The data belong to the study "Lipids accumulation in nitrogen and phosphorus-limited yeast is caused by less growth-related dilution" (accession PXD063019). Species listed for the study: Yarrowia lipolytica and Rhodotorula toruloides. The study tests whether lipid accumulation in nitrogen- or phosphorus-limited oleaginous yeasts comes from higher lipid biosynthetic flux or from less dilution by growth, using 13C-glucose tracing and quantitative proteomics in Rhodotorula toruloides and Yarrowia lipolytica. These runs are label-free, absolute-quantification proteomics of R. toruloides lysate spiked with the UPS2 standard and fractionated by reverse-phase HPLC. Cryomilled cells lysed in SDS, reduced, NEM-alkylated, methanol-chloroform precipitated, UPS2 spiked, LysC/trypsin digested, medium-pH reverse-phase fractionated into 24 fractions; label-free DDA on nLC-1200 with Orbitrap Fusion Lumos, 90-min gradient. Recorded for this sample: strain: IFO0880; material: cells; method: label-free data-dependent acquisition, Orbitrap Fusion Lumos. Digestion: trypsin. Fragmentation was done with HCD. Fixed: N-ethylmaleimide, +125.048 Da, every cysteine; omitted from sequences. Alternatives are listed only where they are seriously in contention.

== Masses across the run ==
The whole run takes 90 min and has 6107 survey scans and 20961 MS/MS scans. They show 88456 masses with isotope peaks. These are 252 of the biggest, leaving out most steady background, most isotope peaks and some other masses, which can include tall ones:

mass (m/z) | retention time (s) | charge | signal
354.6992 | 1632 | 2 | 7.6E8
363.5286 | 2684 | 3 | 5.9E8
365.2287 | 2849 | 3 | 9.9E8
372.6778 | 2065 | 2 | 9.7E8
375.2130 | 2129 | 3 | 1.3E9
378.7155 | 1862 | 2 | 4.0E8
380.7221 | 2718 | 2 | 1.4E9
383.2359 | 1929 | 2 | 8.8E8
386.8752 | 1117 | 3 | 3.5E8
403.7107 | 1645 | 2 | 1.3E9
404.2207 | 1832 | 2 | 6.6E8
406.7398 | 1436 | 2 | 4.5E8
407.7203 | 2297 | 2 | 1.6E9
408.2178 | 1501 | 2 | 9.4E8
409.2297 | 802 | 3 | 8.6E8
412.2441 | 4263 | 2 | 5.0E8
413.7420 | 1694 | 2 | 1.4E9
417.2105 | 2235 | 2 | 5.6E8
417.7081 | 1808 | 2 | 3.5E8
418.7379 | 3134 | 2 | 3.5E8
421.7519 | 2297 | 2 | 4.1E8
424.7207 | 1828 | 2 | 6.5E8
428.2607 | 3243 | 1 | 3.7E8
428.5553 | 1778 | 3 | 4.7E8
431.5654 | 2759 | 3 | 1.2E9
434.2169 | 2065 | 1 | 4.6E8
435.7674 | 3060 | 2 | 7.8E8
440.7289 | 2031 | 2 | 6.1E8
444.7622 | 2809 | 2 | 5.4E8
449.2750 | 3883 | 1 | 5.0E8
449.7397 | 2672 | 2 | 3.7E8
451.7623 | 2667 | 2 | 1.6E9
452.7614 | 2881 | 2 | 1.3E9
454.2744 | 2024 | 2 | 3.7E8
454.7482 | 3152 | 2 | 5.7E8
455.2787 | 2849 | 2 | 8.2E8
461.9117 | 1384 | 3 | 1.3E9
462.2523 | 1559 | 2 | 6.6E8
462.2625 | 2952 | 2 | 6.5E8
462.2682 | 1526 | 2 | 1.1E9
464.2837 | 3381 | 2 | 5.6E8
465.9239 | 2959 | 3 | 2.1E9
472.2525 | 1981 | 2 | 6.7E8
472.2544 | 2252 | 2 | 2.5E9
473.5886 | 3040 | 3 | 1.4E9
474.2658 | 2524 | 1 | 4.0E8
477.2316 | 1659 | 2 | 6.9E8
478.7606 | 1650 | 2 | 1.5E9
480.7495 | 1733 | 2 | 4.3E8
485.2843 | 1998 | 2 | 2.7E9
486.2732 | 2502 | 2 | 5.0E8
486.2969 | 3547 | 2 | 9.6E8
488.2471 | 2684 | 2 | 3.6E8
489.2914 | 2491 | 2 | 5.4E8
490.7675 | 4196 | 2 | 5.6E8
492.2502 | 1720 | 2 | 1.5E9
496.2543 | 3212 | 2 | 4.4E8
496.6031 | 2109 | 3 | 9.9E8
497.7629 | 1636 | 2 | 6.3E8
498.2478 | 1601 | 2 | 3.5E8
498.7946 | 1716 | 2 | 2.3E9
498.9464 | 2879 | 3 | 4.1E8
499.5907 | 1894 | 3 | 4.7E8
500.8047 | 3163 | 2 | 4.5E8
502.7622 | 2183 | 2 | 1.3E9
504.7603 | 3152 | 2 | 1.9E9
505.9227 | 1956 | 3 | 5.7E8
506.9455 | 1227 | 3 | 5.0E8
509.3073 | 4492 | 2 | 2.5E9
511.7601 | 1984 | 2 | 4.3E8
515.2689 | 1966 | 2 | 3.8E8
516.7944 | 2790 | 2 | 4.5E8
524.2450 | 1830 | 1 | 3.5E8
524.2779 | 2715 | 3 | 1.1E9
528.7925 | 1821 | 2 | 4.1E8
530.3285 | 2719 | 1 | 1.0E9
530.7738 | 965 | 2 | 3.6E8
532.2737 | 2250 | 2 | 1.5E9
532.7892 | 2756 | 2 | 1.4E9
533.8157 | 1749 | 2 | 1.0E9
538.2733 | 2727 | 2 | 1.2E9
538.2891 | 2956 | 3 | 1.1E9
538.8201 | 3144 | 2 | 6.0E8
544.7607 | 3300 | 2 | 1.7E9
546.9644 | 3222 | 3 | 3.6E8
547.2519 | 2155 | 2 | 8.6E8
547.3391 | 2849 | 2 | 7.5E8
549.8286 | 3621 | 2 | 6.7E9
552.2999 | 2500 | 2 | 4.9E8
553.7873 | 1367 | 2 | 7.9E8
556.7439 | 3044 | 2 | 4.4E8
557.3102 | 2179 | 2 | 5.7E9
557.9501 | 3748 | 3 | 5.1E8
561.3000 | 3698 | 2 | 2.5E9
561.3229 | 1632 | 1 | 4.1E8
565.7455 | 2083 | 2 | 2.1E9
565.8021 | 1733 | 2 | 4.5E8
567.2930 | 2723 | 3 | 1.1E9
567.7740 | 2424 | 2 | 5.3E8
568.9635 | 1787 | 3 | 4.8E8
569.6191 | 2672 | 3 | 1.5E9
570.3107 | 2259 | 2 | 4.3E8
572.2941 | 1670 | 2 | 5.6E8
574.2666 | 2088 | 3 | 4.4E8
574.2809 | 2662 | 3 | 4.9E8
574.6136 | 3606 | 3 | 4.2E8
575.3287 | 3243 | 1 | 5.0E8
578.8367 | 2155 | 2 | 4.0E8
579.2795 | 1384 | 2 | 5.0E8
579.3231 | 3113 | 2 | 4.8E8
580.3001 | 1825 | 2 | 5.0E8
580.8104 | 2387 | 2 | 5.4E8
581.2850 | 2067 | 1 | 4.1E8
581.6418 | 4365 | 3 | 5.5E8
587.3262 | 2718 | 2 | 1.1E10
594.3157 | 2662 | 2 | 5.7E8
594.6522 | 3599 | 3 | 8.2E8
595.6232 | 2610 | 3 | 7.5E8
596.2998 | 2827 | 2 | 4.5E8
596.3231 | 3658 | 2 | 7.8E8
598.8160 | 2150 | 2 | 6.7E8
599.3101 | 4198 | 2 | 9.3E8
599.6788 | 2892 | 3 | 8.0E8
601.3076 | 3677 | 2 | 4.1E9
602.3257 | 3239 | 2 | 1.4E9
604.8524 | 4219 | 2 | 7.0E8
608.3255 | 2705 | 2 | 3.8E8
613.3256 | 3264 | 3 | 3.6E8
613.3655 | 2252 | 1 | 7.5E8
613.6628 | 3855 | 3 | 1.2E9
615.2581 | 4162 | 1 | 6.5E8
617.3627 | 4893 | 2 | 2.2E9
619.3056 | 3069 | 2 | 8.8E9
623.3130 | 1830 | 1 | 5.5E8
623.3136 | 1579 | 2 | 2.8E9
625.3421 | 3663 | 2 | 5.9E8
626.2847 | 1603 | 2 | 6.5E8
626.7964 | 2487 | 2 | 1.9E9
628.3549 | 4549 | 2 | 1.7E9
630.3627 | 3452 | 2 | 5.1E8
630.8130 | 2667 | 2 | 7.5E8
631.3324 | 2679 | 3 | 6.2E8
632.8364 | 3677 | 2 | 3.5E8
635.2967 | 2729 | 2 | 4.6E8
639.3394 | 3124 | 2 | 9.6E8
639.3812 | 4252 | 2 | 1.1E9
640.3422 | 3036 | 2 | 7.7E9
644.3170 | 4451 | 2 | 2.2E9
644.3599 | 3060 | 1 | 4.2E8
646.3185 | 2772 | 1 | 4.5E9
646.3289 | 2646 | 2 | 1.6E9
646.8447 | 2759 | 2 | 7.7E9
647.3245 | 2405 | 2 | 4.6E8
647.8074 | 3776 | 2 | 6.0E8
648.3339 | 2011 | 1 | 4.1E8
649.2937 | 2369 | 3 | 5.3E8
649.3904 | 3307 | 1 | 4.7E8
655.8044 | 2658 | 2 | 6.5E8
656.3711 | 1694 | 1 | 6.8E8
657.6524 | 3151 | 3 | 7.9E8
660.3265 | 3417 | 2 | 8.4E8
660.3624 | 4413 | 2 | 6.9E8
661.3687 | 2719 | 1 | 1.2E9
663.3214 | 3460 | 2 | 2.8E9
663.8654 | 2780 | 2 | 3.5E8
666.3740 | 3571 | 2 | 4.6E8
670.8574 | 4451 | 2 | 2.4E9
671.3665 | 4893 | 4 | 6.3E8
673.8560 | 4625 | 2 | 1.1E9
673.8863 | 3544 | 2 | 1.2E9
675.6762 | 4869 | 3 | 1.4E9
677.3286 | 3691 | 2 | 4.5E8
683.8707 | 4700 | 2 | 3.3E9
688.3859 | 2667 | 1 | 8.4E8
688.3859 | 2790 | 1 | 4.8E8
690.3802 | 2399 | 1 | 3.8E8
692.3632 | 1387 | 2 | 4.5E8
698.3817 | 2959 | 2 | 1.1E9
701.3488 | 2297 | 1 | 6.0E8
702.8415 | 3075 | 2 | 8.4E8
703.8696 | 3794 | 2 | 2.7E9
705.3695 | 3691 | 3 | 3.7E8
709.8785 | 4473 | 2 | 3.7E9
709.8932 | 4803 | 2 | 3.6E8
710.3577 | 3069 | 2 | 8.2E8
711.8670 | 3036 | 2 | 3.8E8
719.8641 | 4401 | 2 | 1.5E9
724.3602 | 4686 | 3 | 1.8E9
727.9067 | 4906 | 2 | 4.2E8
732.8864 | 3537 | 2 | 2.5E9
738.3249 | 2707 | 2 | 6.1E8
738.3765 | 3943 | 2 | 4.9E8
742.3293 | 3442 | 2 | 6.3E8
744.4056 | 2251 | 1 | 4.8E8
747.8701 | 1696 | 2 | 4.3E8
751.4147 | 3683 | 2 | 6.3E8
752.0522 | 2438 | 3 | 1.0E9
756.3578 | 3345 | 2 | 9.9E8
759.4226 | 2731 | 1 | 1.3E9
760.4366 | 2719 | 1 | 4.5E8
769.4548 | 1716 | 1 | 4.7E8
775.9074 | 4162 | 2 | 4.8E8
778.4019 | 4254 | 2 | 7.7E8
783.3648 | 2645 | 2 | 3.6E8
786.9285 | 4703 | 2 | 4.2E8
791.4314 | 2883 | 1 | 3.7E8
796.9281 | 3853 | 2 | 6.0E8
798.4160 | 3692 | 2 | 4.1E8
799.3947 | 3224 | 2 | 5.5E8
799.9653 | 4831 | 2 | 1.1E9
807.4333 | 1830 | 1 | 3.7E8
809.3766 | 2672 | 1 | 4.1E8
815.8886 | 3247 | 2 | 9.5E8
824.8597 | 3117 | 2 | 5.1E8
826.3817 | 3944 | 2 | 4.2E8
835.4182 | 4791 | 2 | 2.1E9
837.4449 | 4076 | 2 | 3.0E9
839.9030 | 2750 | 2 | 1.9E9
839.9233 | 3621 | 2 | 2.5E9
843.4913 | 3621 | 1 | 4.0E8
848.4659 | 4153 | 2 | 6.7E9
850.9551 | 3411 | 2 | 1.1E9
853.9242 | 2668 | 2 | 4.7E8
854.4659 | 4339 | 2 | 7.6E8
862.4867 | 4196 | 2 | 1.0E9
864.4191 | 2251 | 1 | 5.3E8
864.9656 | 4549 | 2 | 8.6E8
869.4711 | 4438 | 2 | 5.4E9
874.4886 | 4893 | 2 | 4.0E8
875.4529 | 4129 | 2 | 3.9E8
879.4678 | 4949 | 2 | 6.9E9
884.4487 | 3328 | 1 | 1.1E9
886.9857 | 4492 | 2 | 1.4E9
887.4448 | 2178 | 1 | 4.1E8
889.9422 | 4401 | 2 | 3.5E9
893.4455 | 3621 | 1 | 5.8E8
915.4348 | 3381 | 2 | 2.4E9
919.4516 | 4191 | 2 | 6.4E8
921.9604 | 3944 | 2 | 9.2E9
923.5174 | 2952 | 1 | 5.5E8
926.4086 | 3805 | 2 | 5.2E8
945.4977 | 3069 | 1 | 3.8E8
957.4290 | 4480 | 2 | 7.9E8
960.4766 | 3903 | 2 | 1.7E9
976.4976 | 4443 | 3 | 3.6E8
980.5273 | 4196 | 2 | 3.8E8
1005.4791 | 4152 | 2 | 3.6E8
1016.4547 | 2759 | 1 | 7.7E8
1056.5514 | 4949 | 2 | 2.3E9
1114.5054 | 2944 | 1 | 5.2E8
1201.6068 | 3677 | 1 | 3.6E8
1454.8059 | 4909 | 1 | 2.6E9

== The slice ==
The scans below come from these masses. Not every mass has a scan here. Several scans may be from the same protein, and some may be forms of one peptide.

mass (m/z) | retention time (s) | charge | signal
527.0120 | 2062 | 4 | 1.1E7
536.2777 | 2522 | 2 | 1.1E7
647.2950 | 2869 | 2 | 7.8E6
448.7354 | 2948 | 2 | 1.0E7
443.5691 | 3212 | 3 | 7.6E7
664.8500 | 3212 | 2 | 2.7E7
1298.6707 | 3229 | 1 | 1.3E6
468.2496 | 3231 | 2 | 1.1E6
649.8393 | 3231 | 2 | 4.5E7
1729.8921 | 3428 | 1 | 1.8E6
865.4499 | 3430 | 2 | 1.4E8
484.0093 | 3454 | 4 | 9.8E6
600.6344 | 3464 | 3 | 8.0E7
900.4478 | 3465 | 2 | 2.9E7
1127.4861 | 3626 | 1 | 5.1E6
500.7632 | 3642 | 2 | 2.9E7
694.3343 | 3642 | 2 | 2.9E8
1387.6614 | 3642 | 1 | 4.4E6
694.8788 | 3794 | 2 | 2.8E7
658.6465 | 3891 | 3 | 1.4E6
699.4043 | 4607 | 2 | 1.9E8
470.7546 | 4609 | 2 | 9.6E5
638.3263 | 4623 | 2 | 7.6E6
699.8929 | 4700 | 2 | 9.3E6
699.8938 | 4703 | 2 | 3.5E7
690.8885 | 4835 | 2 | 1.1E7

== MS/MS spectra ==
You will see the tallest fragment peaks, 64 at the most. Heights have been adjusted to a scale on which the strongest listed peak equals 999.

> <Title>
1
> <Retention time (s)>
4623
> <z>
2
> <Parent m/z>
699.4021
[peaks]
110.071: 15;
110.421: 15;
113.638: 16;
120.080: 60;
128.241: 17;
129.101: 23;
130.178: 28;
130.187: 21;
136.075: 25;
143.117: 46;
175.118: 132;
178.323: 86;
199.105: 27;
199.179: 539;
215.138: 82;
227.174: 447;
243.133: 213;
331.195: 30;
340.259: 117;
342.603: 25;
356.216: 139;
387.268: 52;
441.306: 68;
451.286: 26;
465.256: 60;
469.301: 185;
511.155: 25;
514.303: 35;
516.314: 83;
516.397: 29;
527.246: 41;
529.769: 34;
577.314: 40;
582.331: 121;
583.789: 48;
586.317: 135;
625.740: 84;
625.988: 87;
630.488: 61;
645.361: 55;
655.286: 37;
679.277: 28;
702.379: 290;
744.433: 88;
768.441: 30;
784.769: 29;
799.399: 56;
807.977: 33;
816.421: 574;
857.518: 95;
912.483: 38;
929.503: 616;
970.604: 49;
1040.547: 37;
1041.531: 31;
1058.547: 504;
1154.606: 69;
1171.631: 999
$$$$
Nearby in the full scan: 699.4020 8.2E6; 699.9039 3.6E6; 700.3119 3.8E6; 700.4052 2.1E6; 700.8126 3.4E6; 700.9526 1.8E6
Ions assigned:
  175.118 y1 +R
  387.268 y3 +VL
  516.314 y4 +E
  645.361 y5 +E
  702.379 y6 +G
  816.421 y7 +N
  929.503 y8 +L
  465.256 y8^2
  1058.547 y9 +E
  529.769 y9^2
  1171.631 y10 +L
  586.317 y10^2
  227.174 b2 +LI
  340.259 b3 +L
  469.301 b4 +E
  799.399 y7-NH3
  912.483 y8-NH3
  1040.547 y9-H2O
  1041.531 y9-NH3
  1154.606 y10-NH3
  577.314 y10-H2O^2
  451.286 b4-H2O
  199.179 a2
  441.306 a4
  215.138 internal LE-CO
  243.133 internal LE
  356.216 internal ILE
Rank 1: LILELNGEEVLR, probability 0.99
Source protein: RHTO0S03e03004g1_1 (RHTO0S_03e03004g, A0A061ARV0)

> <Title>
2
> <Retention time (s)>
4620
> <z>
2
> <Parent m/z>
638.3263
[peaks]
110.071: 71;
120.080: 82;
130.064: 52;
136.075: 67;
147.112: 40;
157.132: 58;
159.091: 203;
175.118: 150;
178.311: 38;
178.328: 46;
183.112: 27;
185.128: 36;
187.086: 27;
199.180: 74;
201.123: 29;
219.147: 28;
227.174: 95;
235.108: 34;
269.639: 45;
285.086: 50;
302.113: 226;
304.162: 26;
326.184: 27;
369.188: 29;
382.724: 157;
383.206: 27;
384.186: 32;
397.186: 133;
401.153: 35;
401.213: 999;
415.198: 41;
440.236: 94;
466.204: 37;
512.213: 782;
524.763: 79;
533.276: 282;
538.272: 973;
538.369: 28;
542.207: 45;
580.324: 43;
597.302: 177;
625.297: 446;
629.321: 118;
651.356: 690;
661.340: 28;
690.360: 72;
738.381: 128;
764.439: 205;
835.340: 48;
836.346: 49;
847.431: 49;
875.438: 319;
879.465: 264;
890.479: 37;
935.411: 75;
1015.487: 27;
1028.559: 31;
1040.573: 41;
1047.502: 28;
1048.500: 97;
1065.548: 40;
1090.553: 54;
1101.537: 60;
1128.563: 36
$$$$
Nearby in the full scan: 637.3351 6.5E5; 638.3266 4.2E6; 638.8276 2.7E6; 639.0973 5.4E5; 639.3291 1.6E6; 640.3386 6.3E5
Ions assigned:
  175.118 y1 +R
  304.162 y2 +E
  401.213 y3 +P
  538.272 y4 +H
  651.356 y5 +I
  326.184 y5^2
  764.439 y6 +I
  382.724 y6^2
  879.465 y7 +D
  440.236 y7^2
  1065.548 y8 +W
  533.276 y8^2
  397.186 b3 +[Gln->pyro-Glu]-QVW
  512.213 b4 +D
  625.297 b5 +I
  738.381 b6 +I
  875.438 b7 +H
  1101.537 b9 +PE
  383.206 y3-H2O
  384.186 y3-NH3
  524.763 y8-NH3^2
  183.112 a2
  369.188 a3
  597.302 a5
  629.321 parent-H2O^2
  199.180 internal II-CO
  227.174 internal II
  302.113 internal WD
  415.198 internal WDI
  110.071 Imm-H
  159.091 Imm-W
Rank 1: [Gln->pyro-Glu]-QVWDIIHPER, probability 0.99
Source protein: Capsule protein, glycosyltransferase family 69 protein (Rt10032_c02g1112, A0A511KAS6)

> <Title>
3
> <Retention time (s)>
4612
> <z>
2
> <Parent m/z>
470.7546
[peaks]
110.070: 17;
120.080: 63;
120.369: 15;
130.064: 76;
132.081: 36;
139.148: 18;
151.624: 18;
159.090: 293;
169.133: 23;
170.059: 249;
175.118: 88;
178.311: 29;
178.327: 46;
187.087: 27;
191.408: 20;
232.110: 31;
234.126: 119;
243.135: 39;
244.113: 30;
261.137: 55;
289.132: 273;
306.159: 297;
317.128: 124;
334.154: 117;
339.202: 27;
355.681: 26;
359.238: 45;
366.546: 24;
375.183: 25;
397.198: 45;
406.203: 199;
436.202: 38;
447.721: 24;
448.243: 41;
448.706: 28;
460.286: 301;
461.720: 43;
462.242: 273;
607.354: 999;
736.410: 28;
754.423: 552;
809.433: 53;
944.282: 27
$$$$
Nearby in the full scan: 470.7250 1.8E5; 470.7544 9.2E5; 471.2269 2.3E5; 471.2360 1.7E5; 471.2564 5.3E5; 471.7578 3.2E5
Ions assigned:
  175.118 y1 +R
  359.238 y3 +AL
  460.286 y4 +T
  607.354 y5 +F
  754.423 y6 +F
  334.154 b2 +WF
  736.410 y6-H2O
  306.159 a2
  462.242 parent-NH3^2
  120.080 Imm-F
  159.090 Imm-W
Rank 1: WFFTALR, probability 0.99
Source protein: 60S ribosomal protein L27 (Rt10032_c04g2006, A0A511KC98)

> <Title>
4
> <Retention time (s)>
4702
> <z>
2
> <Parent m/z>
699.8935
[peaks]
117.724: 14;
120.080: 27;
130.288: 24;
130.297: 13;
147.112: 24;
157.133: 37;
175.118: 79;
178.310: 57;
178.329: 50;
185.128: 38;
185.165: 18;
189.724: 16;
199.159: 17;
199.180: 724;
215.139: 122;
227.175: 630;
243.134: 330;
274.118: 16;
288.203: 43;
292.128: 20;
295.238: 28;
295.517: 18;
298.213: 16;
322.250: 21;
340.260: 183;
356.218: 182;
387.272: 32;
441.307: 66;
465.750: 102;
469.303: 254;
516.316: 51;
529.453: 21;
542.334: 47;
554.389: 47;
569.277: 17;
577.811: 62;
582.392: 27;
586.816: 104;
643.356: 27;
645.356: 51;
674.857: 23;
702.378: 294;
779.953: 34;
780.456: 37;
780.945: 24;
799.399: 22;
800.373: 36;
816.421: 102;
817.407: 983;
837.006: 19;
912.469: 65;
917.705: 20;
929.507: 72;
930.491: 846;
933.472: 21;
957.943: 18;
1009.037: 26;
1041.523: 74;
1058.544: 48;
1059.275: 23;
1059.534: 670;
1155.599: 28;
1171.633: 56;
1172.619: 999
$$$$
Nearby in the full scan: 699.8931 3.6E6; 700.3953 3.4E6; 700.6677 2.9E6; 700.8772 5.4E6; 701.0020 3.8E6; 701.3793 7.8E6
Compared with scan 1, this peptide measures about 0.98 Da heavier. Recurring here: that scan's b2, b3, b4, y1, y3, y4, y5 and y6. Shifted by that mass, divided by the ion's charge: scan 1's y7 to 817.407, y8 to 930.491, y8^2 to 465.750, y9 to 1059.534, y10 to 1172.619.
Ions assigned:
  175.118 y1 +R
  288.203 y2 +L
  387.272 y3 +V
  516.316 y4 +E
  645.356 y5 +E
  702.378 y6 +G
  817.407 y7 +N[Deamidated]
  930.491 y8 +L
  465.750 y8^2
  1059.534 y9 +E
  1172.619 y10 +L
  586.816 y10^2
  643.356 y11^2 +I
  227.175 b2 +LI
  340.260 b3 +L
  469.303 b4 +E
  582.392 b5 +L
  799.399 y7-H2O
  800.373 y7-NH3
  1041.523 y9-H2O
  1155.599 y10-NH3
  577.811 y10-H2O^2
  322.250 b3-H2O
  199.180 a2
  441.307 a4
  554.389 a5
  215.139 internal LE-CO
  243.134 internal LE
  356.218 internal ILE
Rank 1: LILELN[Deamidated]GEEVLR, probability 0.99
Source protein: RHTO0S03e03004g1_1 (RHTO0S_03e03004g, A0A061ARV0)

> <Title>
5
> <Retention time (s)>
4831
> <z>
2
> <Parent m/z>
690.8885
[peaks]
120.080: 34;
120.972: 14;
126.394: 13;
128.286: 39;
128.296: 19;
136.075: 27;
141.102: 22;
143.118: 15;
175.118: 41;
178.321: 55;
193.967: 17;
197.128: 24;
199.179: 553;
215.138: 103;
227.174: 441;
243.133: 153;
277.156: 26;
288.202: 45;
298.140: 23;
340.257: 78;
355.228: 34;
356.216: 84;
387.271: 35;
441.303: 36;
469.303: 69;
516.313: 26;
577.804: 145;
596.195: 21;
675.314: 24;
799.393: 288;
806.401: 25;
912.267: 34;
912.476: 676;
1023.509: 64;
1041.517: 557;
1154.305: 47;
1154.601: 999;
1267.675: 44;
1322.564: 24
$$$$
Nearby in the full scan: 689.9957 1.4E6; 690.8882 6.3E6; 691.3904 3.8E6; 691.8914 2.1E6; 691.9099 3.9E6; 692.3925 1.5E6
Compared with scan 1, the neutral mass is about 17.03 Da lighter. Recurring here: scan 1's b2, b3, b4, y1, y3 and y4. Shifted by that mass, divided by the ion's charge: that scan's y7 to 799.393, y8 to 912.476, y9 to 1041.517, y10 to 1154.601, y10^2 to 577.804.
Ions assigned:
  175.118 y1 +R
  288.202 y2 +L
  387.271 y3 +V
  516.313 y4 +E
  799.393 y7 +N[Ammonia-loss]GE
  912.476 y8 +L
  1041.517 y9 +E
  1154.601 y10 +L
  577.804 y10^2
  1267.675 y11 +I
  227.174 b2 +LI
  340.257 b3 +L
  469.303 b4 +E
  1023.509 y9-H2O
  199.179 a2
  441.303 a4
  215.138 internal LE-CO
  243.133 internal LE
  356.216 internal ILE
Rank 1: LILELN[Ammonia-loss]GEEVLR, probability 0.70 or something else, probability 0.30
Source protein: RHTO0S03e03004g1_1 (RHTO0S_03e03004g, A0A061ARV0), if the peptide is right

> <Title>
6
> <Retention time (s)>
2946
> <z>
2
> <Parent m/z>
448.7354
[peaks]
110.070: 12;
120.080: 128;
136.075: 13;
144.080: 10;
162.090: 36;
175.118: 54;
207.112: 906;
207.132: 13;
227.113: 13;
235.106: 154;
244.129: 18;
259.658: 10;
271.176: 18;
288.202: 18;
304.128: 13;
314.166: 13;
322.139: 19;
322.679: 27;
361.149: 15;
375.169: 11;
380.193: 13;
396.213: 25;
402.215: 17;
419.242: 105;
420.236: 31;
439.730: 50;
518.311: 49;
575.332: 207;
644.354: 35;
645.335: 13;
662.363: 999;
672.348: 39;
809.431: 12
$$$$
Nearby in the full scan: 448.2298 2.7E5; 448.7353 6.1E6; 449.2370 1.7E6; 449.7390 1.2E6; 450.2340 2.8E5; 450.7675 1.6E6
Ions assigned:
  175.118 y1 +R
  288.202 y2 +L
  419.242 y3 +M
  518.311 y4 +V
  259.658 y4^2
  575.332 y5 +G
  662.363 y6 +S
  809.431 y7 +F
  235.106 b2 +SF
  322.139 b3 +S
  271.176 y2-NH3
  402.215 y3-NH3
  644.354 y6-H2O
  645.335 y6-NH3
  322.679 y6-H2O^2
  396.213 y7-H2O^2
  304.128 b3-H2O
  361.149 b4-H2O
  207.112 a2
  439.730 parent-H2O^2
  244.129 internal SGV
  375.169 internal SGVM
  120.080 Imm-F
Rank 1: SFSGVMLR, probability 0.99
Source protein: RHTO0S03e03004g1_1 (RHTO0S_03e03004g, A0A061ARV0)

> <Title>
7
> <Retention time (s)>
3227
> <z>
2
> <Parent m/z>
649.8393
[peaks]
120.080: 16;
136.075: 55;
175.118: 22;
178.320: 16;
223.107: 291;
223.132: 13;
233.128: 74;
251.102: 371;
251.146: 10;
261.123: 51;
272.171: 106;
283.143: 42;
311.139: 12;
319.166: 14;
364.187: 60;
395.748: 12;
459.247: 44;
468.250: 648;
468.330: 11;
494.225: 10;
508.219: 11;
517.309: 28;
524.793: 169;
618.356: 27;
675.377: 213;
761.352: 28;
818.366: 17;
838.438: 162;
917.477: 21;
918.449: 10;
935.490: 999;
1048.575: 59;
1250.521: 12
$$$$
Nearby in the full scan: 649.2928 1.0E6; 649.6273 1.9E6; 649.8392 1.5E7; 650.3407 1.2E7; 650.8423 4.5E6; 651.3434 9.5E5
Ions assigned:
  175.118 y1 +R
  517.309 y5
  618.356 y6 +T
  675.377 y7 +G
  838.438 y8 +Y
  935.490 y9 +P
  468.250 y9^2
  1048.575 y10 +L
  524.793 y10^2
  251.102 b2 +SY
  364.187 b3 +L
  917.477 y9-H2O
  459.247 y9-H2O^2
  223.107 a2
  233.128 internal PY-CO
  261.123 internal PY
  136.075 Imm-Y
Rank 1: SYLPYGTSAALR, probability 0.99
Source protein: Domain of unknown function at the cortex 1 domain-containing protein (AAT19DRAFT_16382, A0A2T0A364)

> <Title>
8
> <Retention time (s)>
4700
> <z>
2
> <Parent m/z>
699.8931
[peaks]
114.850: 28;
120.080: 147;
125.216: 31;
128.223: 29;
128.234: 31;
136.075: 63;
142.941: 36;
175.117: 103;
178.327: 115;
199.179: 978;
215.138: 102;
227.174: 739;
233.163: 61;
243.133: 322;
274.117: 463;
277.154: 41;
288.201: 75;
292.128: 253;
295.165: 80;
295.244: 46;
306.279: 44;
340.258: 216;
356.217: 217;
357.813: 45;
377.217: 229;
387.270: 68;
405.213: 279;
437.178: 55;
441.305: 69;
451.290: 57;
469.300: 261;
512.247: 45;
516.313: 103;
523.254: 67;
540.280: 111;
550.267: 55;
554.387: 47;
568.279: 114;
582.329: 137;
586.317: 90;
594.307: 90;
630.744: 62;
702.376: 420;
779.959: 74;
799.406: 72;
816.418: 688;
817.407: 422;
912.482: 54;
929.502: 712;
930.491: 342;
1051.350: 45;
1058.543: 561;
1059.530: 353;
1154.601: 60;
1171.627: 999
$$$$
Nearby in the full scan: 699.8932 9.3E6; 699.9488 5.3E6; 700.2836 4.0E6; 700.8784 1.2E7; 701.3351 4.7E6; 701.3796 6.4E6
Ions assigned:
  175.117 y1 +R
  288.201 y2 +L
  387.270 y3 +V
  516.313 y4 +E
  702.376 y6 +GE
  816.418 y7 +N
  929.502 y8 +L
  1058.543 y9 +E
  1171.627 y10 +L
  586.317 y10^2
  227.174 b2 +LI
  340.258 b3 +L
  469.300 b4 +E
  912.482 y8-NH3
  1154.601 y10-NH3
  451.290 b4-H2O
  199.179 a2
  441.305 a4
  215.138 internal LE-CO
  243.133 internal LE
  356.217 internal ILE
Rank 1: LILELNGEEVLR isolated at M+1, probability 0.75 or LILELN[Deamidated]GEEVLR, probability 0.10
The extra dalton could be deamidation or an isotope peak.
Source protein: RHTO0S03e03004g1_1 (RHTO0S_03e03004g, A0A061ARV0)

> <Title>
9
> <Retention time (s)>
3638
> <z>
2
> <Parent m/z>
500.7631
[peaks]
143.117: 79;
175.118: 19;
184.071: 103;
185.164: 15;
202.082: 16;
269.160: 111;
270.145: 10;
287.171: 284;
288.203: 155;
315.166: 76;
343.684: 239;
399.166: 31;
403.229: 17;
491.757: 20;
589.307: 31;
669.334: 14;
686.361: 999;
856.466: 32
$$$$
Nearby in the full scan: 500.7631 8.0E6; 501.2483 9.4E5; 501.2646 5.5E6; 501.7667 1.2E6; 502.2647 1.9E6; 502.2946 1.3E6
Ions assigned:
  175.118 y1 +R
  288.203 y2 +I
  403.229 y3 +D
  589.307 y4 +W
  686.361 y5 +P
  343.684 y5^2
  856.466 y7 +GI
  202.082 b3 +GSG
  315.166 b4 +I
  669.334 y5-NH3
  184.071 b3-H2O
  287.171 a4
  491.757 parent-H2O^2
  399.166 internal PWD
Rank 1: GSGIPWDIR, probability 0.99
Source protein: RHTO0S03e03004g1_1 (RHTO0S_03e03004g, A0A061ARV0)

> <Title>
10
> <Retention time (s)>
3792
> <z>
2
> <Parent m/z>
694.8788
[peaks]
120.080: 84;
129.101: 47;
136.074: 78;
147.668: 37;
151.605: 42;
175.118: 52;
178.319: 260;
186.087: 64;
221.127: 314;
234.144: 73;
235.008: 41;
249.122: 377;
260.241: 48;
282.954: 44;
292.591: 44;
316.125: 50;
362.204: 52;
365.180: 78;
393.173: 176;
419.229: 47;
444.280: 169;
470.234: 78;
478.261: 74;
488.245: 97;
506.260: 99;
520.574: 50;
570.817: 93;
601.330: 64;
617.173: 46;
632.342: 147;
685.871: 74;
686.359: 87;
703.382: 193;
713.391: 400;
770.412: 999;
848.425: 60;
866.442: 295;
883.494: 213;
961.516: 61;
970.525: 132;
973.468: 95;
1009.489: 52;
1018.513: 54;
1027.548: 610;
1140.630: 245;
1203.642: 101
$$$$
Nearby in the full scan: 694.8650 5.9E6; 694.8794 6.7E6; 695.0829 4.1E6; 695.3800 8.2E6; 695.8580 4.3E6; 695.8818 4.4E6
Ions assigned:
  175.118 y1 +R
  713.391 y6
  770.412 y7 +G
  883.494 y8 +I
  970.525 y9 +S
  1027.548 y10 +G
  1140.630 y11 +I
  570.817 y11^2
  249.122 b2 +TF
  362.204 b3 +I
  419.229 b4 +G
  506.260 b5 +S
  488.245 b5-H2O
  601.330 b6-H2O
  221.127 a2
  478.261 a5
  685.871 parent-H2O^2
  686.359 parent-NH3^2
  120.080 Imm-F
Rank 1: TFIGSIGPVENVR, probability 0.99
Source protein: Ubiquitin-like domain-containing protein (FGENESH: predicted gene_17.10, A0A0K3CVG8)

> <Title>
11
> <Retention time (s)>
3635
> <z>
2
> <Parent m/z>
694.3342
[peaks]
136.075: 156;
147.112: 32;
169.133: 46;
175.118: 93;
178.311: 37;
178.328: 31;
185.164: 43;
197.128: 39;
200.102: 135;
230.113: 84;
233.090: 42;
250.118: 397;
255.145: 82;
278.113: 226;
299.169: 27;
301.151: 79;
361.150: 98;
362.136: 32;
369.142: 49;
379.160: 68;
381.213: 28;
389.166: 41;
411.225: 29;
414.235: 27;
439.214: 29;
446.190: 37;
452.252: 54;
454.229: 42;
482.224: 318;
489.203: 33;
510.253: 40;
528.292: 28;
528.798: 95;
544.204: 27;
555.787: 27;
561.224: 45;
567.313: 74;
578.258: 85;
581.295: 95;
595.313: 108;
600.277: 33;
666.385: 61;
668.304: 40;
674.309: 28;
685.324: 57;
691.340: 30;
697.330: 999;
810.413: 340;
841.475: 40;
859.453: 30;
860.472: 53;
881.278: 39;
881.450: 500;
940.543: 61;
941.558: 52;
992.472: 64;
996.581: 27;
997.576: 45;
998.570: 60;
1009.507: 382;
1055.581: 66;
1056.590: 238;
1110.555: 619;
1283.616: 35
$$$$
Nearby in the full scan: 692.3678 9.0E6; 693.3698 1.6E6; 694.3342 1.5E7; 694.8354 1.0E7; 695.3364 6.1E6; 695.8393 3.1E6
Ions assigned:
  175.118 y1 +R
  600.277 y4 +YFD
  697.330 y5 +P
  810.413 y6 +L
  881.450 y7 +A
  1009.507 y8 +Q
  1110.555 y9 +T
  278.113 b2 +NY
  379.160 b3 +T
  578.258 b5 +QA
  691.340 b6 +L
  361.150 b3-H2O
  362.136 b3-NH3
  561.224 b5-NH3
  674.309 b6-NH3
  250.118 a2
  685.324 parent-H2O^2
  200.102 internal QA
  230.113 internal TQ
  301.151 internal TQA
  414.235 internal TQAL
  136.075 Imm-Y
Rank 1: NYTQALPYFDR, probability 0.99
Source protein: RHTO0S03e03004g1_1 (RHTO0S_03e03004g, A0A061ARV0)

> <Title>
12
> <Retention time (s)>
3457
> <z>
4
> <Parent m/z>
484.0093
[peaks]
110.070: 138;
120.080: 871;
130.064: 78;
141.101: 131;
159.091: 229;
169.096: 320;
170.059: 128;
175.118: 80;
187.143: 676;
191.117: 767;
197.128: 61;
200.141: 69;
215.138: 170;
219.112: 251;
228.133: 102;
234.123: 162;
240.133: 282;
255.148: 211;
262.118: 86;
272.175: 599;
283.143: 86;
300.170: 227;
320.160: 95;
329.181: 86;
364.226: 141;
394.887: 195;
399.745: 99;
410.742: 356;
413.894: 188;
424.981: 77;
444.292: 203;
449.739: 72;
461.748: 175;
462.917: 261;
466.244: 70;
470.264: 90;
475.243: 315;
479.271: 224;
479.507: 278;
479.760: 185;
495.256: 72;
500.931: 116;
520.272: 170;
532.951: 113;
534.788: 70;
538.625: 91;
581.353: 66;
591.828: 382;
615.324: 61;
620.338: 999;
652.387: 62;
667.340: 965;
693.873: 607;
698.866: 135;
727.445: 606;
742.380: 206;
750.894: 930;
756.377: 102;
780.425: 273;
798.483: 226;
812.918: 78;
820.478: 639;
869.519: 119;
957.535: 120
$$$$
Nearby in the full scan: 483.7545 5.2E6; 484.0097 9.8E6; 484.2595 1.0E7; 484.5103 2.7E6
Ions assigned:
  175.118 y1 +R
  444.292 y4 +GVL
  581.353 y5 +H
  652.387 y6 +A
  820.478 y8 +PA
  410.742 y8^2
  957.535 y9 +H
  479.271 y9^2
  591.828 y11^2 +PQ
  394.887 y11^3
  620.338 y12^2 +G
  413.894 y12^3
  693.873 y13^2 +F
  462.917 y13^3
  750.894 y14^2 +N
  500.931 y14^3
  538.625 y15^3 +L
  219.112 b2 +AF
  320.160 b3 +T
  534.788 y10-NH3^2
  742.380 y14-NH3^2
  191.117 a2
  479.507 parent-H2O^4
  141.101 internal PA-CO
  169.096 internal PA
  187.143 internal TL-CO
  197.128 internal TL-H2O
  200.141 internal LN-CO
  215.138 internal TL
  228.133 internal LN
  234.123 internal NF-CO
  240.133 internal PAA
  262.118 internal NF
  329.181 internal TLN
  110.070 Imm-H
  120.080 Imm-F
  479.760 parent-H2O^4 iso1
Rank 1: AFTLNFGPQHPAAHGVLR, probability 0.95
Source protein: RHTO0S03e03004g1_1 (RHTO0S_03e03004g, A0A061ARV0)

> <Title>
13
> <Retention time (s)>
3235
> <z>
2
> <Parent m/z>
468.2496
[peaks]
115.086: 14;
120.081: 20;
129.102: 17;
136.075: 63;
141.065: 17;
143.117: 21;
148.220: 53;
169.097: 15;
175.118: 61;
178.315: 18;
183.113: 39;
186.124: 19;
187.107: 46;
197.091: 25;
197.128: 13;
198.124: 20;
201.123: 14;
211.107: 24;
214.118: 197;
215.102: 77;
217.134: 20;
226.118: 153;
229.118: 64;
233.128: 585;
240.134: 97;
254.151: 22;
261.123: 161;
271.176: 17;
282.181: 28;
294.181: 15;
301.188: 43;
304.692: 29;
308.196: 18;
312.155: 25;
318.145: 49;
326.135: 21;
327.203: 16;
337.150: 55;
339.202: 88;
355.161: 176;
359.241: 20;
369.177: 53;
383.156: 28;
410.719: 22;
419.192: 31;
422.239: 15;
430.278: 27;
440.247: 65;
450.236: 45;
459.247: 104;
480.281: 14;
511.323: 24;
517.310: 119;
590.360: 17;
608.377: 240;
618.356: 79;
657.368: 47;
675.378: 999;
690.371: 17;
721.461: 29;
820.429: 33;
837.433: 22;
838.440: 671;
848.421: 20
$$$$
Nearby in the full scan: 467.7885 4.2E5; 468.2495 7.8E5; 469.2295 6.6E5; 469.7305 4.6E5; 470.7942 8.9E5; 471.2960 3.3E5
Compared with scan 7, the neutral mass is about 363.18 Da lighter. The two peak together, so the shorter may have broken off the longer in the ion source. The peaks in common include that scan's y1, y5, y6, y7 and y8.
Ions assigned:
  175.118 y1 +R
  359.241 y3 +AL
  430.278 y4 +A
  517.310 y5 +S
  618.356 y6 +T
  675.378 y7 +G
  838.440 y8 +Y
  261.123 b2 +PY
  318.145 b3 +G
  419.192 b4 +T
  271.176 y2-NH3
  657.368 y7-H2O
  820.429 y8-H2O
  410.719 y8-H2O^2
  233.128 a2
  459.247 parent-H2O^2
  136.075 Imm-Y
Rank 1: PYGTSAALR, probability 0.99
Source protein: Domain of unknown function at the cortex 1 domain-containing protein (AAT19DRAFT_16382, A0A2T0A364)

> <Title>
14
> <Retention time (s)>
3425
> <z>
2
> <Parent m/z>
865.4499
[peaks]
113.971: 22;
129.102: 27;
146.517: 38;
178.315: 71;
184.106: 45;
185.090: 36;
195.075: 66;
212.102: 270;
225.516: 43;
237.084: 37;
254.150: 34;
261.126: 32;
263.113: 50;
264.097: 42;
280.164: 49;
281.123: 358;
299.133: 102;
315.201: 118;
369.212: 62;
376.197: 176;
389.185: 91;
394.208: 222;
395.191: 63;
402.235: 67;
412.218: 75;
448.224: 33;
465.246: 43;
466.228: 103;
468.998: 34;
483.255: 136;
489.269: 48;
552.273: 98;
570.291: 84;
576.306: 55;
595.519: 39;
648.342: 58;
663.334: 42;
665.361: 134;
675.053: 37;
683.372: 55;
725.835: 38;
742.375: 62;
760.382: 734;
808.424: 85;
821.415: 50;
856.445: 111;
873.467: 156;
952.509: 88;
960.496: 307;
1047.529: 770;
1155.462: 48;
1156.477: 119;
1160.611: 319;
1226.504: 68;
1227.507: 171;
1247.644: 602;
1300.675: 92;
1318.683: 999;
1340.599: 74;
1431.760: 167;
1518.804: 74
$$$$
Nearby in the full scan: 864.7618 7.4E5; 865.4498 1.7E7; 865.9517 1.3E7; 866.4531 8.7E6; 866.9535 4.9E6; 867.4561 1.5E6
Ions assigned:
  315.201 y3 +PAK
  402.235 y4 +S
  489.269 y5 +S
  576.306 y6 +S
  663.334 y7 +S
  760.382 y8 +P
  873.467 y9 +L
  960.496 y10 +S
  1047.529 y11 +S
  1160.611 y12 +L
  1247.644 y13 +S
  1318.683 y14 +A
  1431.760 y15 +I
  1518.804 y16 +S
  808.424 y17^2 +P
  212.102 b2 +NP
  299.133 b3 +S
  412.218 b4 +I
  483.255 b5 +A
  570.291 b6 +S
  683.372 b7 +L
  129.102 y1-H2O
  742.375 y8-H2O
  1300.675 y14-H2O
  195.075 b2-NH3
  281.123 b3-H2O
  394.208 b4-H2O
  395.191 b4-NH3
  465.246 b5-H2O
  466.228 b5-NH3
  552.273 b6-H2O
  665.361 b7-H2O
  952.509 b10-H2O
  184.106 a2
  856.445 parent-H2O^2
  185.090 internal PS
  369.212 internal PSIA
Rank 1: NPSIASLSSLPSSSSPAK, probability 0.99
Source protein: Ubiquitin-like domain-containing protein (FGENESH: predicted gene_17.10, A0A0K3CVG8)

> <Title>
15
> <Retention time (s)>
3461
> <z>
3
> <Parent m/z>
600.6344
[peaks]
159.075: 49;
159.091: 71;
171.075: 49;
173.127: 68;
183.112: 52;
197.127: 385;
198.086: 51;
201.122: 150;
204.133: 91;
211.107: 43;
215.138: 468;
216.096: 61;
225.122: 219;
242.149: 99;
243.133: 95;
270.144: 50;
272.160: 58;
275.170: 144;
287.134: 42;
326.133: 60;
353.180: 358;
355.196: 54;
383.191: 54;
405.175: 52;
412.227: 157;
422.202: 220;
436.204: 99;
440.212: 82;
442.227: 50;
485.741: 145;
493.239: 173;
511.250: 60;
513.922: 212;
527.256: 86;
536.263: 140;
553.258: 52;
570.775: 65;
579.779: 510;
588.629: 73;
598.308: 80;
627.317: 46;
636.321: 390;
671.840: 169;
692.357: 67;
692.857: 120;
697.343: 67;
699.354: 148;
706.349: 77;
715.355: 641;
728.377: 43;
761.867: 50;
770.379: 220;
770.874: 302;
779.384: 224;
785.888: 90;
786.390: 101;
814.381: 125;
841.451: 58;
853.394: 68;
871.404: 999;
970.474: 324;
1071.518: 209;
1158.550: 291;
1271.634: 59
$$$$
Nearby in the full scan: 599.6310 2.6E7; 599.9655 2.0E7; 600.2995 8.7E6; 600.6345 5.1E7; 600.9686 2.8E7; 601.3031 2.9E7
Ions assigned:
  204.133 y2 +GK
  275.170 y3 +A
  412.227 y4 +H
  598.308 y5 +W
  699.354 y6 +T
  814.381 y7 +D
  871.404 y8 +G
  436.204 y8^2
  970.474 y9 +V
  485.741 y9^2
  1071.518 y10 +T
  536.263 y10^2
  1158.550 y11 +S
  579.779 y11^2
  1271.634 y12 +L
  636.321 y12^2
  671.840 y13^2 +A
  715.355 y14^2 +S
  779.384 y15^2 +Q
  243.133 b2 +EL
  853.394 y8-H2O
  527.256 y10-H2O^2
  570.775 y11-H2O^2
  627.317 y12-H2O^2
  706.349 y14-H2O^2
  770.379 y15-H2O^2
  770.874 y15-NH3^2
  225.122 b2-H2O
  353.180 b3-H2O
  440.212 b4-H2O
  511.250 b5-H2O
  215.138 a2
  159.075 internal SA
  173.127 internal LS-CO
  183.112 internal LS-H2O
  198.086 internal QS-H2O
  201.122 internal LS
  216.096 internal QS
  242.149 internal LQ
  272.160 internal SAL
  287.134 internal QSA
  159.091 Imm-W
Rank 1: ELQSALSTVGDTWHAGK, probability 0.99
Source protein: Anticodon-binding protein (AAT19DRAFT_12507, A0A2T0AGE8)

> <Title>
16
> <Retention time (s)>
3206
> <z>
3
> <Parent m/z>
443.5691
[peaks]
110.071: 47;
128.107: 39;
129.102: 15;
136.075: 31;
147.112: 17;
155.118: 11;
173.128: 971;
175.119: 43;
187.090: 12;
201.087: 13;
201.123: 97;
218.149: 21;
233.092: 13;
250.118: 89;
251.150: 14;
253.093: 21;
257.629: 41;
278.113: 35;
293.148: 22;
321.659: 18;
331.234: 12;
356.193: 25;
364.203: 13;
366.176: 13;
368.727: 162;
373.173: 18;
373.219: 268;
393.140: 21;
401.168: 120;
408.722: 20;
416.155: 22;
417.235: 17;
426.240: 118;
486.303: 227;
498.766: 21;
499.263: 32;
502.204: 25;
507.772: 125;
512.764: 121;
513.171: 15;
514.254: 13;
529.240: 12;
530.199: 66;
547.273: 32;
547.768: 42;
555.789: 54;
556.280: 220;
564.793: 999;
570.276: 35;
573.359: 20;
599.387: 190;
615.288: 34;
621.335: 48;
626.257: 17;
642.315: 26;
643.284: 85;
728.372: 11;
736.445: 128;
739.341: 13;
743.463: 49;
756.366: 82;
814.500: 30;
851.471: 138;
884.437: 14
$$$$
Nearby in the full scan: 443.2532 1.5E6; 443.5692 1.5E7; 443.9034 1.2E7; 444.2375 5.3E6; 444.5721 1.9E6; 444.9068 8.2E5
Ions assigned:
  175.119 y1 +R
  373.219 y3 +PT
  486.303 y4 +L
  599.387 y5 +L
  736.445 y6 +H
  368.727 y6^2
  851.471 y7 +N[Deamidated]
  426.240 y7^2
  507.772 y8^2 +Y
  564.793 y9^2 +N
  621.335 y10^2 +I
  201.123 b2 +SI
  356.193 y3-NH3
  417.235 y7-H2O^2
  498.766 y8-H2O^2
  499.263 y8-NH3^2
  555.789 y9-H2O^2
  556.280 y9-NH3^2
  173.128 a2
  250.118 internal NY-CO
  251.150 internal HL
  253.093 internal N[Deamidated]H
  278.113 internal NY
  366.176 internal N[Deamidated]HL
  393.140 internal NYN[Deamidated]
  416.155 internal YN[Deamidated]H
  529.240 internal YN[Deamidated]HL
  530.199 internal NYN[Deamidated]H
  110.071 Imm-H
  136.075 Imm-Y
Rank 1: SINYN[Deamidated]HLLPTR, probability 0.99
Source protein: 60S ribosomal protein L27 (Rt10032_c04g2006, A0A511KC98)

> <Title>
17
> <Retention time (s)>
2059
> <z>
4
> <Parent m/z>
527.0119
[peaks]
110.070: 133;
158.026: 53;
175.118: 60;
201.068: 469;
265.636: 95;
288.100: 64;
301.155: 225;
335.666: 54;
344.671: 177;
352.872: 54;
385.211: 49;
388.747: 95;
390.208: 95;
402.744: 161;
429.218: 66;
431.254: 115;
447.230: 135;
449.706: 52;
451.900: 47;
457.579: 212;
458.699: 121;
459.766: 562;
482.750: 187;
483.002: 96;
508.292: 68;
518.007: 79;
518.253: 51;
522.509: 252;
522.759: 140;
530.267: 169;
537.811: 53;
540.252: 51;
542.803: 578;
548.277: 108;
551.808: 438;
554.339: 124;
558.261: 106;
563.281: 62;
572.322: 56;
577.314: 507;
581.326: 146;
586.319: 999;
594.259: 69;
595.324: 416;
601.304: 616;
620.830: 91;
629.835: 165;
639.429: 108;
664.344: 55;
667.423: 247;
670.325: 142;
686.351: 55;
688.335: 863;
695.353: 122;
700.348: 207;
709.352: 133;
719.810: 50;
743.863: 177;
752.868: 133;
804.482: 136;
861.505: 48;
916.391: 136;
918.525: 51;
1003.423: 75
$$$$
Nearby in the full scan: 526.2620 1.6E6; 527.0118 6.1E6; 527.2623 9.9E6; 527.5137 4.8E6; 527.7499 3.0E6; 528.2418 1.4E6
Ions assigned:
  175.118 y1 +R
  390.208 y3 +TN
  447.230 y4 +G
  530.267 y5 +T[Dehydrated]
  265.636 y5^2
  601.304 y6 +A
  301.155 y6^2
  688.335 y7 +S
  344.671 y7^2
  916.391 y8 +C
  458.699 y8^2
  1003.423 y9 +S
  594.259 y11^2 +PS
  719.810 y14^2 +HGG
  554.339 b5
  667.423 b6 +L
  804.482 b7 +H
  402.744 b7^2
  861.505 b8 +G
  431.254 b8^2
  918.525 b9 +G
  459.766 b9^2
  508.292 b10^2 +P
  551.808 b11^2 +S
  595.324 b12^2 +S
  709.352 b13^2 +C
  752.868 b14^2 +S
  429.218 y4-H2O
  670.325 y7-H2O
  335.666 y7-H2O^2
  542.803 b11-H2O^2
  586.319 b12-H2O^2
  700.348 b13-H2O^2
  743.863 b14-H2O^2
  639.429 a6
  522.509 parent-H2O^4
  522.759 parent-NH3^4
  110.070 Imm-H
Rank 1: RVLGQLHGGPSSCSAT[Dehydrated]GTNR, probability 0.85 or something else, probability 0.15
Source protein: Protease 1 (P15636, Achromobacter lyticus), a common contaminant

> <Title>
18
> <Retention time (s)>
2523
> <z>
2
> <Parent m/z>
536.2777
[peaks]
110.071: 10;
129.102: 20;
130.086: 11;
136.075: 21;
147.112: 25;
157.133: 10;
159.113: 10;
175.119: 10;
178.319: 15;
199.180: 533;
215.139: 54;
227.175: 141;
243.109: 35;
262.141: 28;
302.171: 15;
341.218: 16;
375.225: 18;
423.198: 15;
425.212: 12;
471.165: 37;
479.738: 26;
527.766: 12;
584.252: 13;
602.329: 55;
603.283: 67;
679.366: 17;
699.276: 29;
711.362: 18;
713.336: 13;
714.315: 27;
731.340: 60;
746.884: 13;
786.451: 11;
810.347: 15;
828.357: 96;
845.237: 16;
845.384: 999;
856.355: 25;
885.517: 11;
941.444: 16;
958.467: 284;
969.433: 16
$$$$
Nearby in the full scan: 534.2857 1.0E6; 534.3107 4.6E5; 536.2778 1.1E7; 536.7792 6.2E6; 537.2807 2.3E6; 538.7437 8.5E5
Ions assigned:
  147.112 y1 +K
  262.141 y2 +D
  375.225 y3 +L
  603.283 y4 +C
  731.340 y5 +Q
  845.384 y6 +N
  423.198 y6^2
  958.467 y7 +I
  479.738 y7^2
  227.175 b2 +II
  341.218 b3 +N
  129.102 y1-H2O
  130.086 y1-NH3
  713.336 y5-H2O
  714.315 y5-NH3
  828.357 y6-NH3
  941.444 y7-NH3
  199.180 a2
  527.766 parent-NH3^2
  243.109 internal NQ
  471.165 internal NQC
  584.252 internal INQC
Rank 1: IINQCLDK, probability 0.99
Source protein: RHTO0S03e03004g1_1 (RHTO0S_03e03004g, A0A061ARV0)

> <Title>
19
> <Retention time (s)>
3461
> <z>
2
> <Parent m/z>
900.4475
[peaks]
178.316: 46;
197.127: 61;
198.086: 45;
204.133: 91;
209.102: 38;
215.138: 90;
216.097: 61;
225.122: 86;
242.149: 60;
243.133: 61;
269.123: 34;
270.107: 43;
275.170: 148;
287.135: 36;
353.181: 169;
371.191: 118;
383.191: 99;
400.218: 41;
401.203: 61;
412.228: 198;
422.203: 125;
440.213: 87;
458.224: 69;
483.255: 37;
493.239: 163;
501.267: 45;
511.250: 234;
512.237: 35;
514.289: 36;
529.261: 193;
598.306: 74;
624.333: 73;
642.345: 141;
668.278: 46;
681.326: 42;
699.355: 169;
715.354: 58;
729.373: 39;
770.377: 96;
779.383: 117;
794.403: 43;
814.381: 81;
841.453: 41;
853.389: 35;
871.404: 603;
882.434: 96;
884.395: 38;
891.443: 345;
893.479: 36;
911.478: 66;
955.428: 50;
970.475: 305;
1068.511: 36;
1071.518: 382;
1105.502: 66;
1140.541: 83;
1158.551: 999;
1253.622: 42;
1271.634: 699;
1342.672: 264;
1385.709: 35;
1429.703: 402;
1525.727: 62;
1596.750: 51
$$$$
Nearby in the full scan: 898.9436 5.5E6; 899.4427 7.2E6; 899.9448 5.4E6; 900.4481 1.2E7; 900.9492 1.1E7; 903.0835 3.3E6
Same neutral mass as scan 15, in a different charge state and at about the same time. Recurring here: scan 15's y7, y8, y9, y10, y11, y12, y14^2 and y15^2.
Ions assigned:
  204.133 y2 +GK
  275.170 y3 +A
  412.228 y4 +H
  598.306 y5 +W
  699.355 y6 +T
  814.381 y7 +D
  871.404 y8 +G
  970.475 y9 +V
  1071.518 y10 +T
  1158.551 y11 +S
  1271.634 y12 +L
  1342.672 y13 +A
  1429.703 y14 +S
  715.354 y14^2
  779.383 y15^2 +Q
  243.133 b2 +EL
  371.191 b3 +Q
  458.224 b4 +S
  529.261 b5 +A
  642.345 b6 +L
  729.373 b7 +S
  1525.727 b14
  1596.750 b15 +A
  853.389 y8-H2O
  1140.541 y11-H2O
  1253.622 y12-H2O
  770.377 y15-H2O^2
  225.122 b2-H2O
  353.181 b3-H2O
  440.213 b4-H2O
  511.250 b5-H2O
  512.237 b5-NH3
  624.333 b6-H2O
  911.478 b9-H2O
  215.138 a2
  501.267 a5
  891.443 parent-H2O^2
  198.086 internal QS-H2O
  209.102 internal HA
  216.097 internal QS
  242.149 internal LQ
  269.123 internal QSA-H2O
  287.135 internal QSA
  400.218 internal LQSA
Rank 1: ELQSALSTVGDTWHAGK, probability 0.99
Source protein: Anticodon-binding protein (AAT19DRAFT_12507, A0A2T0AGE8)

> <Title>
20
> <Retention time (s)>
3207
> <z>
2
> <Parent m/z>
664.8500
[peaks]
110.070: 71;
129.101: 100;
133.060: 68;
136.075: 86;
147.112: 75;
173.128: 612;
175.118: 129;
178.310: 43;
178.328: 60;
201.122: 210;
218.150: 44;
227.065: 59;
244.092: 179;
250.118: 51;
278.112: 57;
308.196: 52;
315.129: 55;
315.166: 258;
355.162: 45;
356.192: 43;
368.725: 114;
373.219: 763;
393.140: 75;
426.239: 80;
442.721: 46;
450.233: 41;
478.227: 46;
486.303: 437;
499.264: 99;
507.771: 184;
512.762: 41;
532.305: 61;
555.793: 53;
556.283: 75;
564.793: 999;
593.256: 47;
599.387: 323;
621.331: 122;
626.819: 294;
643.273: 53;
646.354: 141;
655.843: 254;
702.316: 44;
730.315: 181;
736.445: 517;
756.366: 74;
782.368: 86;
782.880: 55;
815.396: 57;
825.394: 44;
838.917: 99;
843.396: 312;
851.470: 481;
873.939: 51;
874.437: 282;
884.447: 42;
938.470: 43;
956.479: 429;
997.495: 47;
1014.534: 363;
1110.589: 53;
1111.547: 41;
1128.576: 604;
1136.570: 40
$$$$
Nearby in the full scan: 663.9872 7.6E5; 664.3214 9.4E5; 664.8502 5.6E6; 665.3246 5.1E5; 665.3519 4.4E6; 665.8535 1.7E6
The same neutral mass as scan 16, in a different charge state and at about the same time. The peaks in common include that scan's y5, y6, y6^2, y7, y7^2, y8^2, y9^2 and y10^2.
Ions assigned:
  175.118 y1 +R
  373.219 y3 +PT
  486.303 y4 +L
  599.387 y5 +L
  736.445 y6 +H
  368.725 y6^2
  851.470 y7 +N[Deamidated]
  426.239 y7^2
  1014.534 y8 +Y
  507.771 y8^2
  1128.576 y9 +N
  564.793 y9^2
  621.331 y10^2 +I
  201.122 b2 +SI
  315.166 b3 +N
  478.227 b4 +Y
  593.256 b5 +N[Deamidated]
  730.315 b6 +H
  843.396 b7 +L
  956.479 b8 +L
  356.192 y3-NH3
  1111.547 y9-NH3
  556.283 y9-NH3^2
  825.394 b7-H2O
  938.470 b8-H2O
  1136.570 b10-H2O
  173.128 a2
  450.233 a4
  702.316 a6
  655.843 parent-H2O^2
  250.118 internal NY-CO
  278.112 internal NY
  393.140 internal NYN[Deamidated]
  110.070 Imm-H
  136.075 Imm-Y
Rank 1: SINYN[Deamidated]HLLPTR, probability 0.99
Source protein: 60S ribosomal protein L27 (Rt10032_c04g2006, A0A511KC98)

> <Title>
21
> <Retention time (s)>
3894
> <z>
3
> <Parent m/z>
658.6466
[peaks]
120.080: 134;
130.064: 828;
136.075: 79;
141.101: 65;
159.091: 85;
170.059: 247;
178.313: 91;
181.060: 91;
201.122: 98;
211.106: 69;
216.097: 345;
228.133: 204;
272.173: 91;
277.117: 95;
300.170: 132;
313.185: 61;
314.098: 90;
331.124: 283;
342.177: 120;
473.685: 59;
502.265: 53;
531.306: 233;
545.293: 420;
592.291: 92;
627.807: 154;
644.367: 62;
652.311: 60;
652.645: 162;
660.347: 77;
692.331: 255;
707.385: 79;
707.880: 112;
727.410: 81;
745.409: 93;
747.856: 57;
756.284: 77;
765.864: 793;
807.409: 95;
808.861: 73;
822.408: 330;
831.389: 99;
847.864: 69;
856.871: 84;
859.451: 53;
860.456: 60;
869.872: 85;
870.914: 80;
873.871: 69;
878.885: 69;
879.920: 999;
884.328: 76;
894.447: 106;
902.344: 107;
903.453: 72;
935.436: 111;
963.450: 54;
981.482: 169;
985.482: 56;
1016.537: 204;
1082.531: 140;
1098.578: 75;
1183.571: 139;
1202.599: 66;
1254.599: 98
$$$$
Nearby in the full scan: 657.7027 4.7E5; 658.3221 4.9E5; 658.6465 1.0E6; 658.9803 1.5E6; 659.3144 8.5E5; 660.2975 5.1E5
Ions assigned:
  531.306 y4
  660.347 y5 +E
  807.409 y6 +F
  894.447 y7 +S
  981.482 y8 +S
  1082.531 y9 +T
  1183.571 y10 +T
  592.291 y10^2
  1254.599 y11 +A
  627.807 y11^2
  692.331 y12^2 +E
  765.864 y13^2 +F
  822.408 y14^2 +L
  879.920 y15^2 +D
  216.097 b2 +SQ
  331.124 b3 +D
  870.914 y15-H2O^2
  935.436 y16-NH3^2
  314.098 b3-NH3
  652.645 parent-H2O^3
  277.117 internal FE
  120.080 Imm-F
Rank 1: SQDLFEATTSSFEPMRK, probability 0.99
Source protein: PhoX domain-containing protein (FGENESH: predicted gene_8.127, A0A0K3CMM6)

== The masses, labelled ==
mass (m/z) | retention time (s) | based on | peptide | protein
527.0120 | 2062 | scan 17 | RVLGQLHGGPSSCSAT[Dehydrated]GTNR | Protease 1 (P15636) of Achromobacter lyticus, a contaminant
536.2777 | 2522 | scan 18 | IINQCLDK | RHTO0S03e03004g1_1 (A0A061ARV0)
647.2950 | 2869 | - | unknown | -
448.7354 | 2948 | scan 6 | SFSGVMLR | RHTO0S03e03004g1_1 (A0A061ARV0)
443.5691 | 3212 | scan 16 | SINYN[Deamidated]HLLPTR | 60S ribosomal protein L27 (A0A511KC98)
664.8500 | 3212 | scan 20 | SINYN[Deamidated]HLLPTR | 60S ribosomal protein L27 (A0A511KC98)
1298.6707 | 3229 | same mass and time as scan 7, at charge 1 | SYLPYGTSAALR | Domain of unknown function at the cortex 1 domain-containing protein (A0A2T0A364)
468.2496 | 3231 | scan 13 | PYGTSAALR | Domain of unknown function at the cortex 1 domain-containing protein (A0A2T0A364)
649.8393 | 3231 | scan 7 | SYLPYGTSAALR | Domain of unknown function at the cortex 1 domain-containing protein (A0A2T0A364)
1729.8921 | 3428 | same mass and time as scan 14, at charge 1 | NPSIASLSSLPSSSSPAK | Ubiquitin-like domain-containing protein (A0A0K3CVG8)
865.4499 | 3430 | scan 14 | NPSIASLSSLPSSSSPAK | Ubiquitin-like domain-containing protein (A0A0K3CVG8)
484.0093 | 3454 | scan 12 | AFTLNFGPQHPAAHGVLR | RHTO0S03e03004g1_1 (A0A061ARV0)
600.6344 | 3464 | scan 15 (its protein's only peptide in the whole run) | ELQSALSTVGDTWHAGK | Anticodon-binding protein (A0A2T0AGE8) (rests on one peptide)
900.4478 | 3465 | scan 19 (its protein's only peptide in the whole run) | ELQSALSTVGDTWHAGK | Anticodon-binding protein (A0A2T0AGE8) (rests on one peptide)
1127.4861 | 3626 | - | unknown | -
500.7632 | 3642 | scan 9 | GSGIPWDIR | RHTO0S03e03004g1_1 (A0A061ARV0)
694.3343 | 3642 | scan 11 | NYTQALPYFDR | RHTO0S03e03004g1_1 (A0A061ARV0)
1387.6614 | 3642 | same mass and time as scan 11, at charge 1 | NYTQALPYFDR | RHTO0S03e03004g1_1 (A0A061ARV0)
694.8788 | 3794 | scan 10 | TFIGSIGPVENVR | Ubiquitin-like domain-containing protein (A0A0K3CVG8)
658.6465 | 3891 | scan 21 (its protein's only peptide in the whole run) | SQDLFEATTSSFEPMRK | PhoX domain-containing protein (A0A0K3CMM6) (rests on one peptide)
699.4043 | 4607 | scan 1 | LILELNGEEVLR | RHTO0S03e03004g1_1 (A0A061ARV0)
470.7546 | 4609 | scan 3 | WFFTALR | 60S ribosomal protein L27 (A0A511KC98)
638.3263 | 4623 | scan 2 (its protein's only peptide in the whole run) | [Gln->pyro-Glu]-QVWDIIHPER | Capsule protein, glycosyltransferase family 69 protein (A0A511KAS6) (rests on one peptide)
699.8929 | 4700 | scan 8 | LILELNGEEVLR isolated at M+1 (uncertain) | RHTO0S03e03004g1_1 (A0A061ARV0)
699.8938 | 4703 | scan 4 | LILELN[Deamidated]GEEVLR | RHTO0S03e03004g1_1 (A0A061ARV0)
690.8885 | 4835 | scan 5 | LILELN[Ammonia-loss]GEEVLR (uncertain) | RHTO0S03e03004g1_1 (A0A061ARV0), if the peptide is right

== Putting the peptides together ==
- Scans 1, 4, 6, 8, 9, 11, 12 and 18: 6 peptides of RHTO0S03e03004g1_1 (RHTO0S_03e03004g, A0A061ARV0). These scans cover residues 93-122, 142-152, 301-317 and 357-364 of its 477 residues. Scan 5 may belong here too.
- Scans 3, 16 and 20: 2 peptides of 60S ribosomal protein L27 (Rt10032_c04g2006, A0A511KC98). These scans cover residues 74-84 and 129-135 of its 136 residues.
- Scans 7 and 13: 2 peptides of Domain of unknown function at the cortex 1 domain-containing protein (AAT19DRAFT_16382, A0A2T0A364). These scans cover residues 111-122 of its 290 residues.
- Scans 10 and 14: 2 peptides of Ubiquitin-like domain-containing protein (FGENESH: predicted gene_17.10, A0A0K3CVG8). These scans cover residues 90-107 and 204-216 of its 331 residues.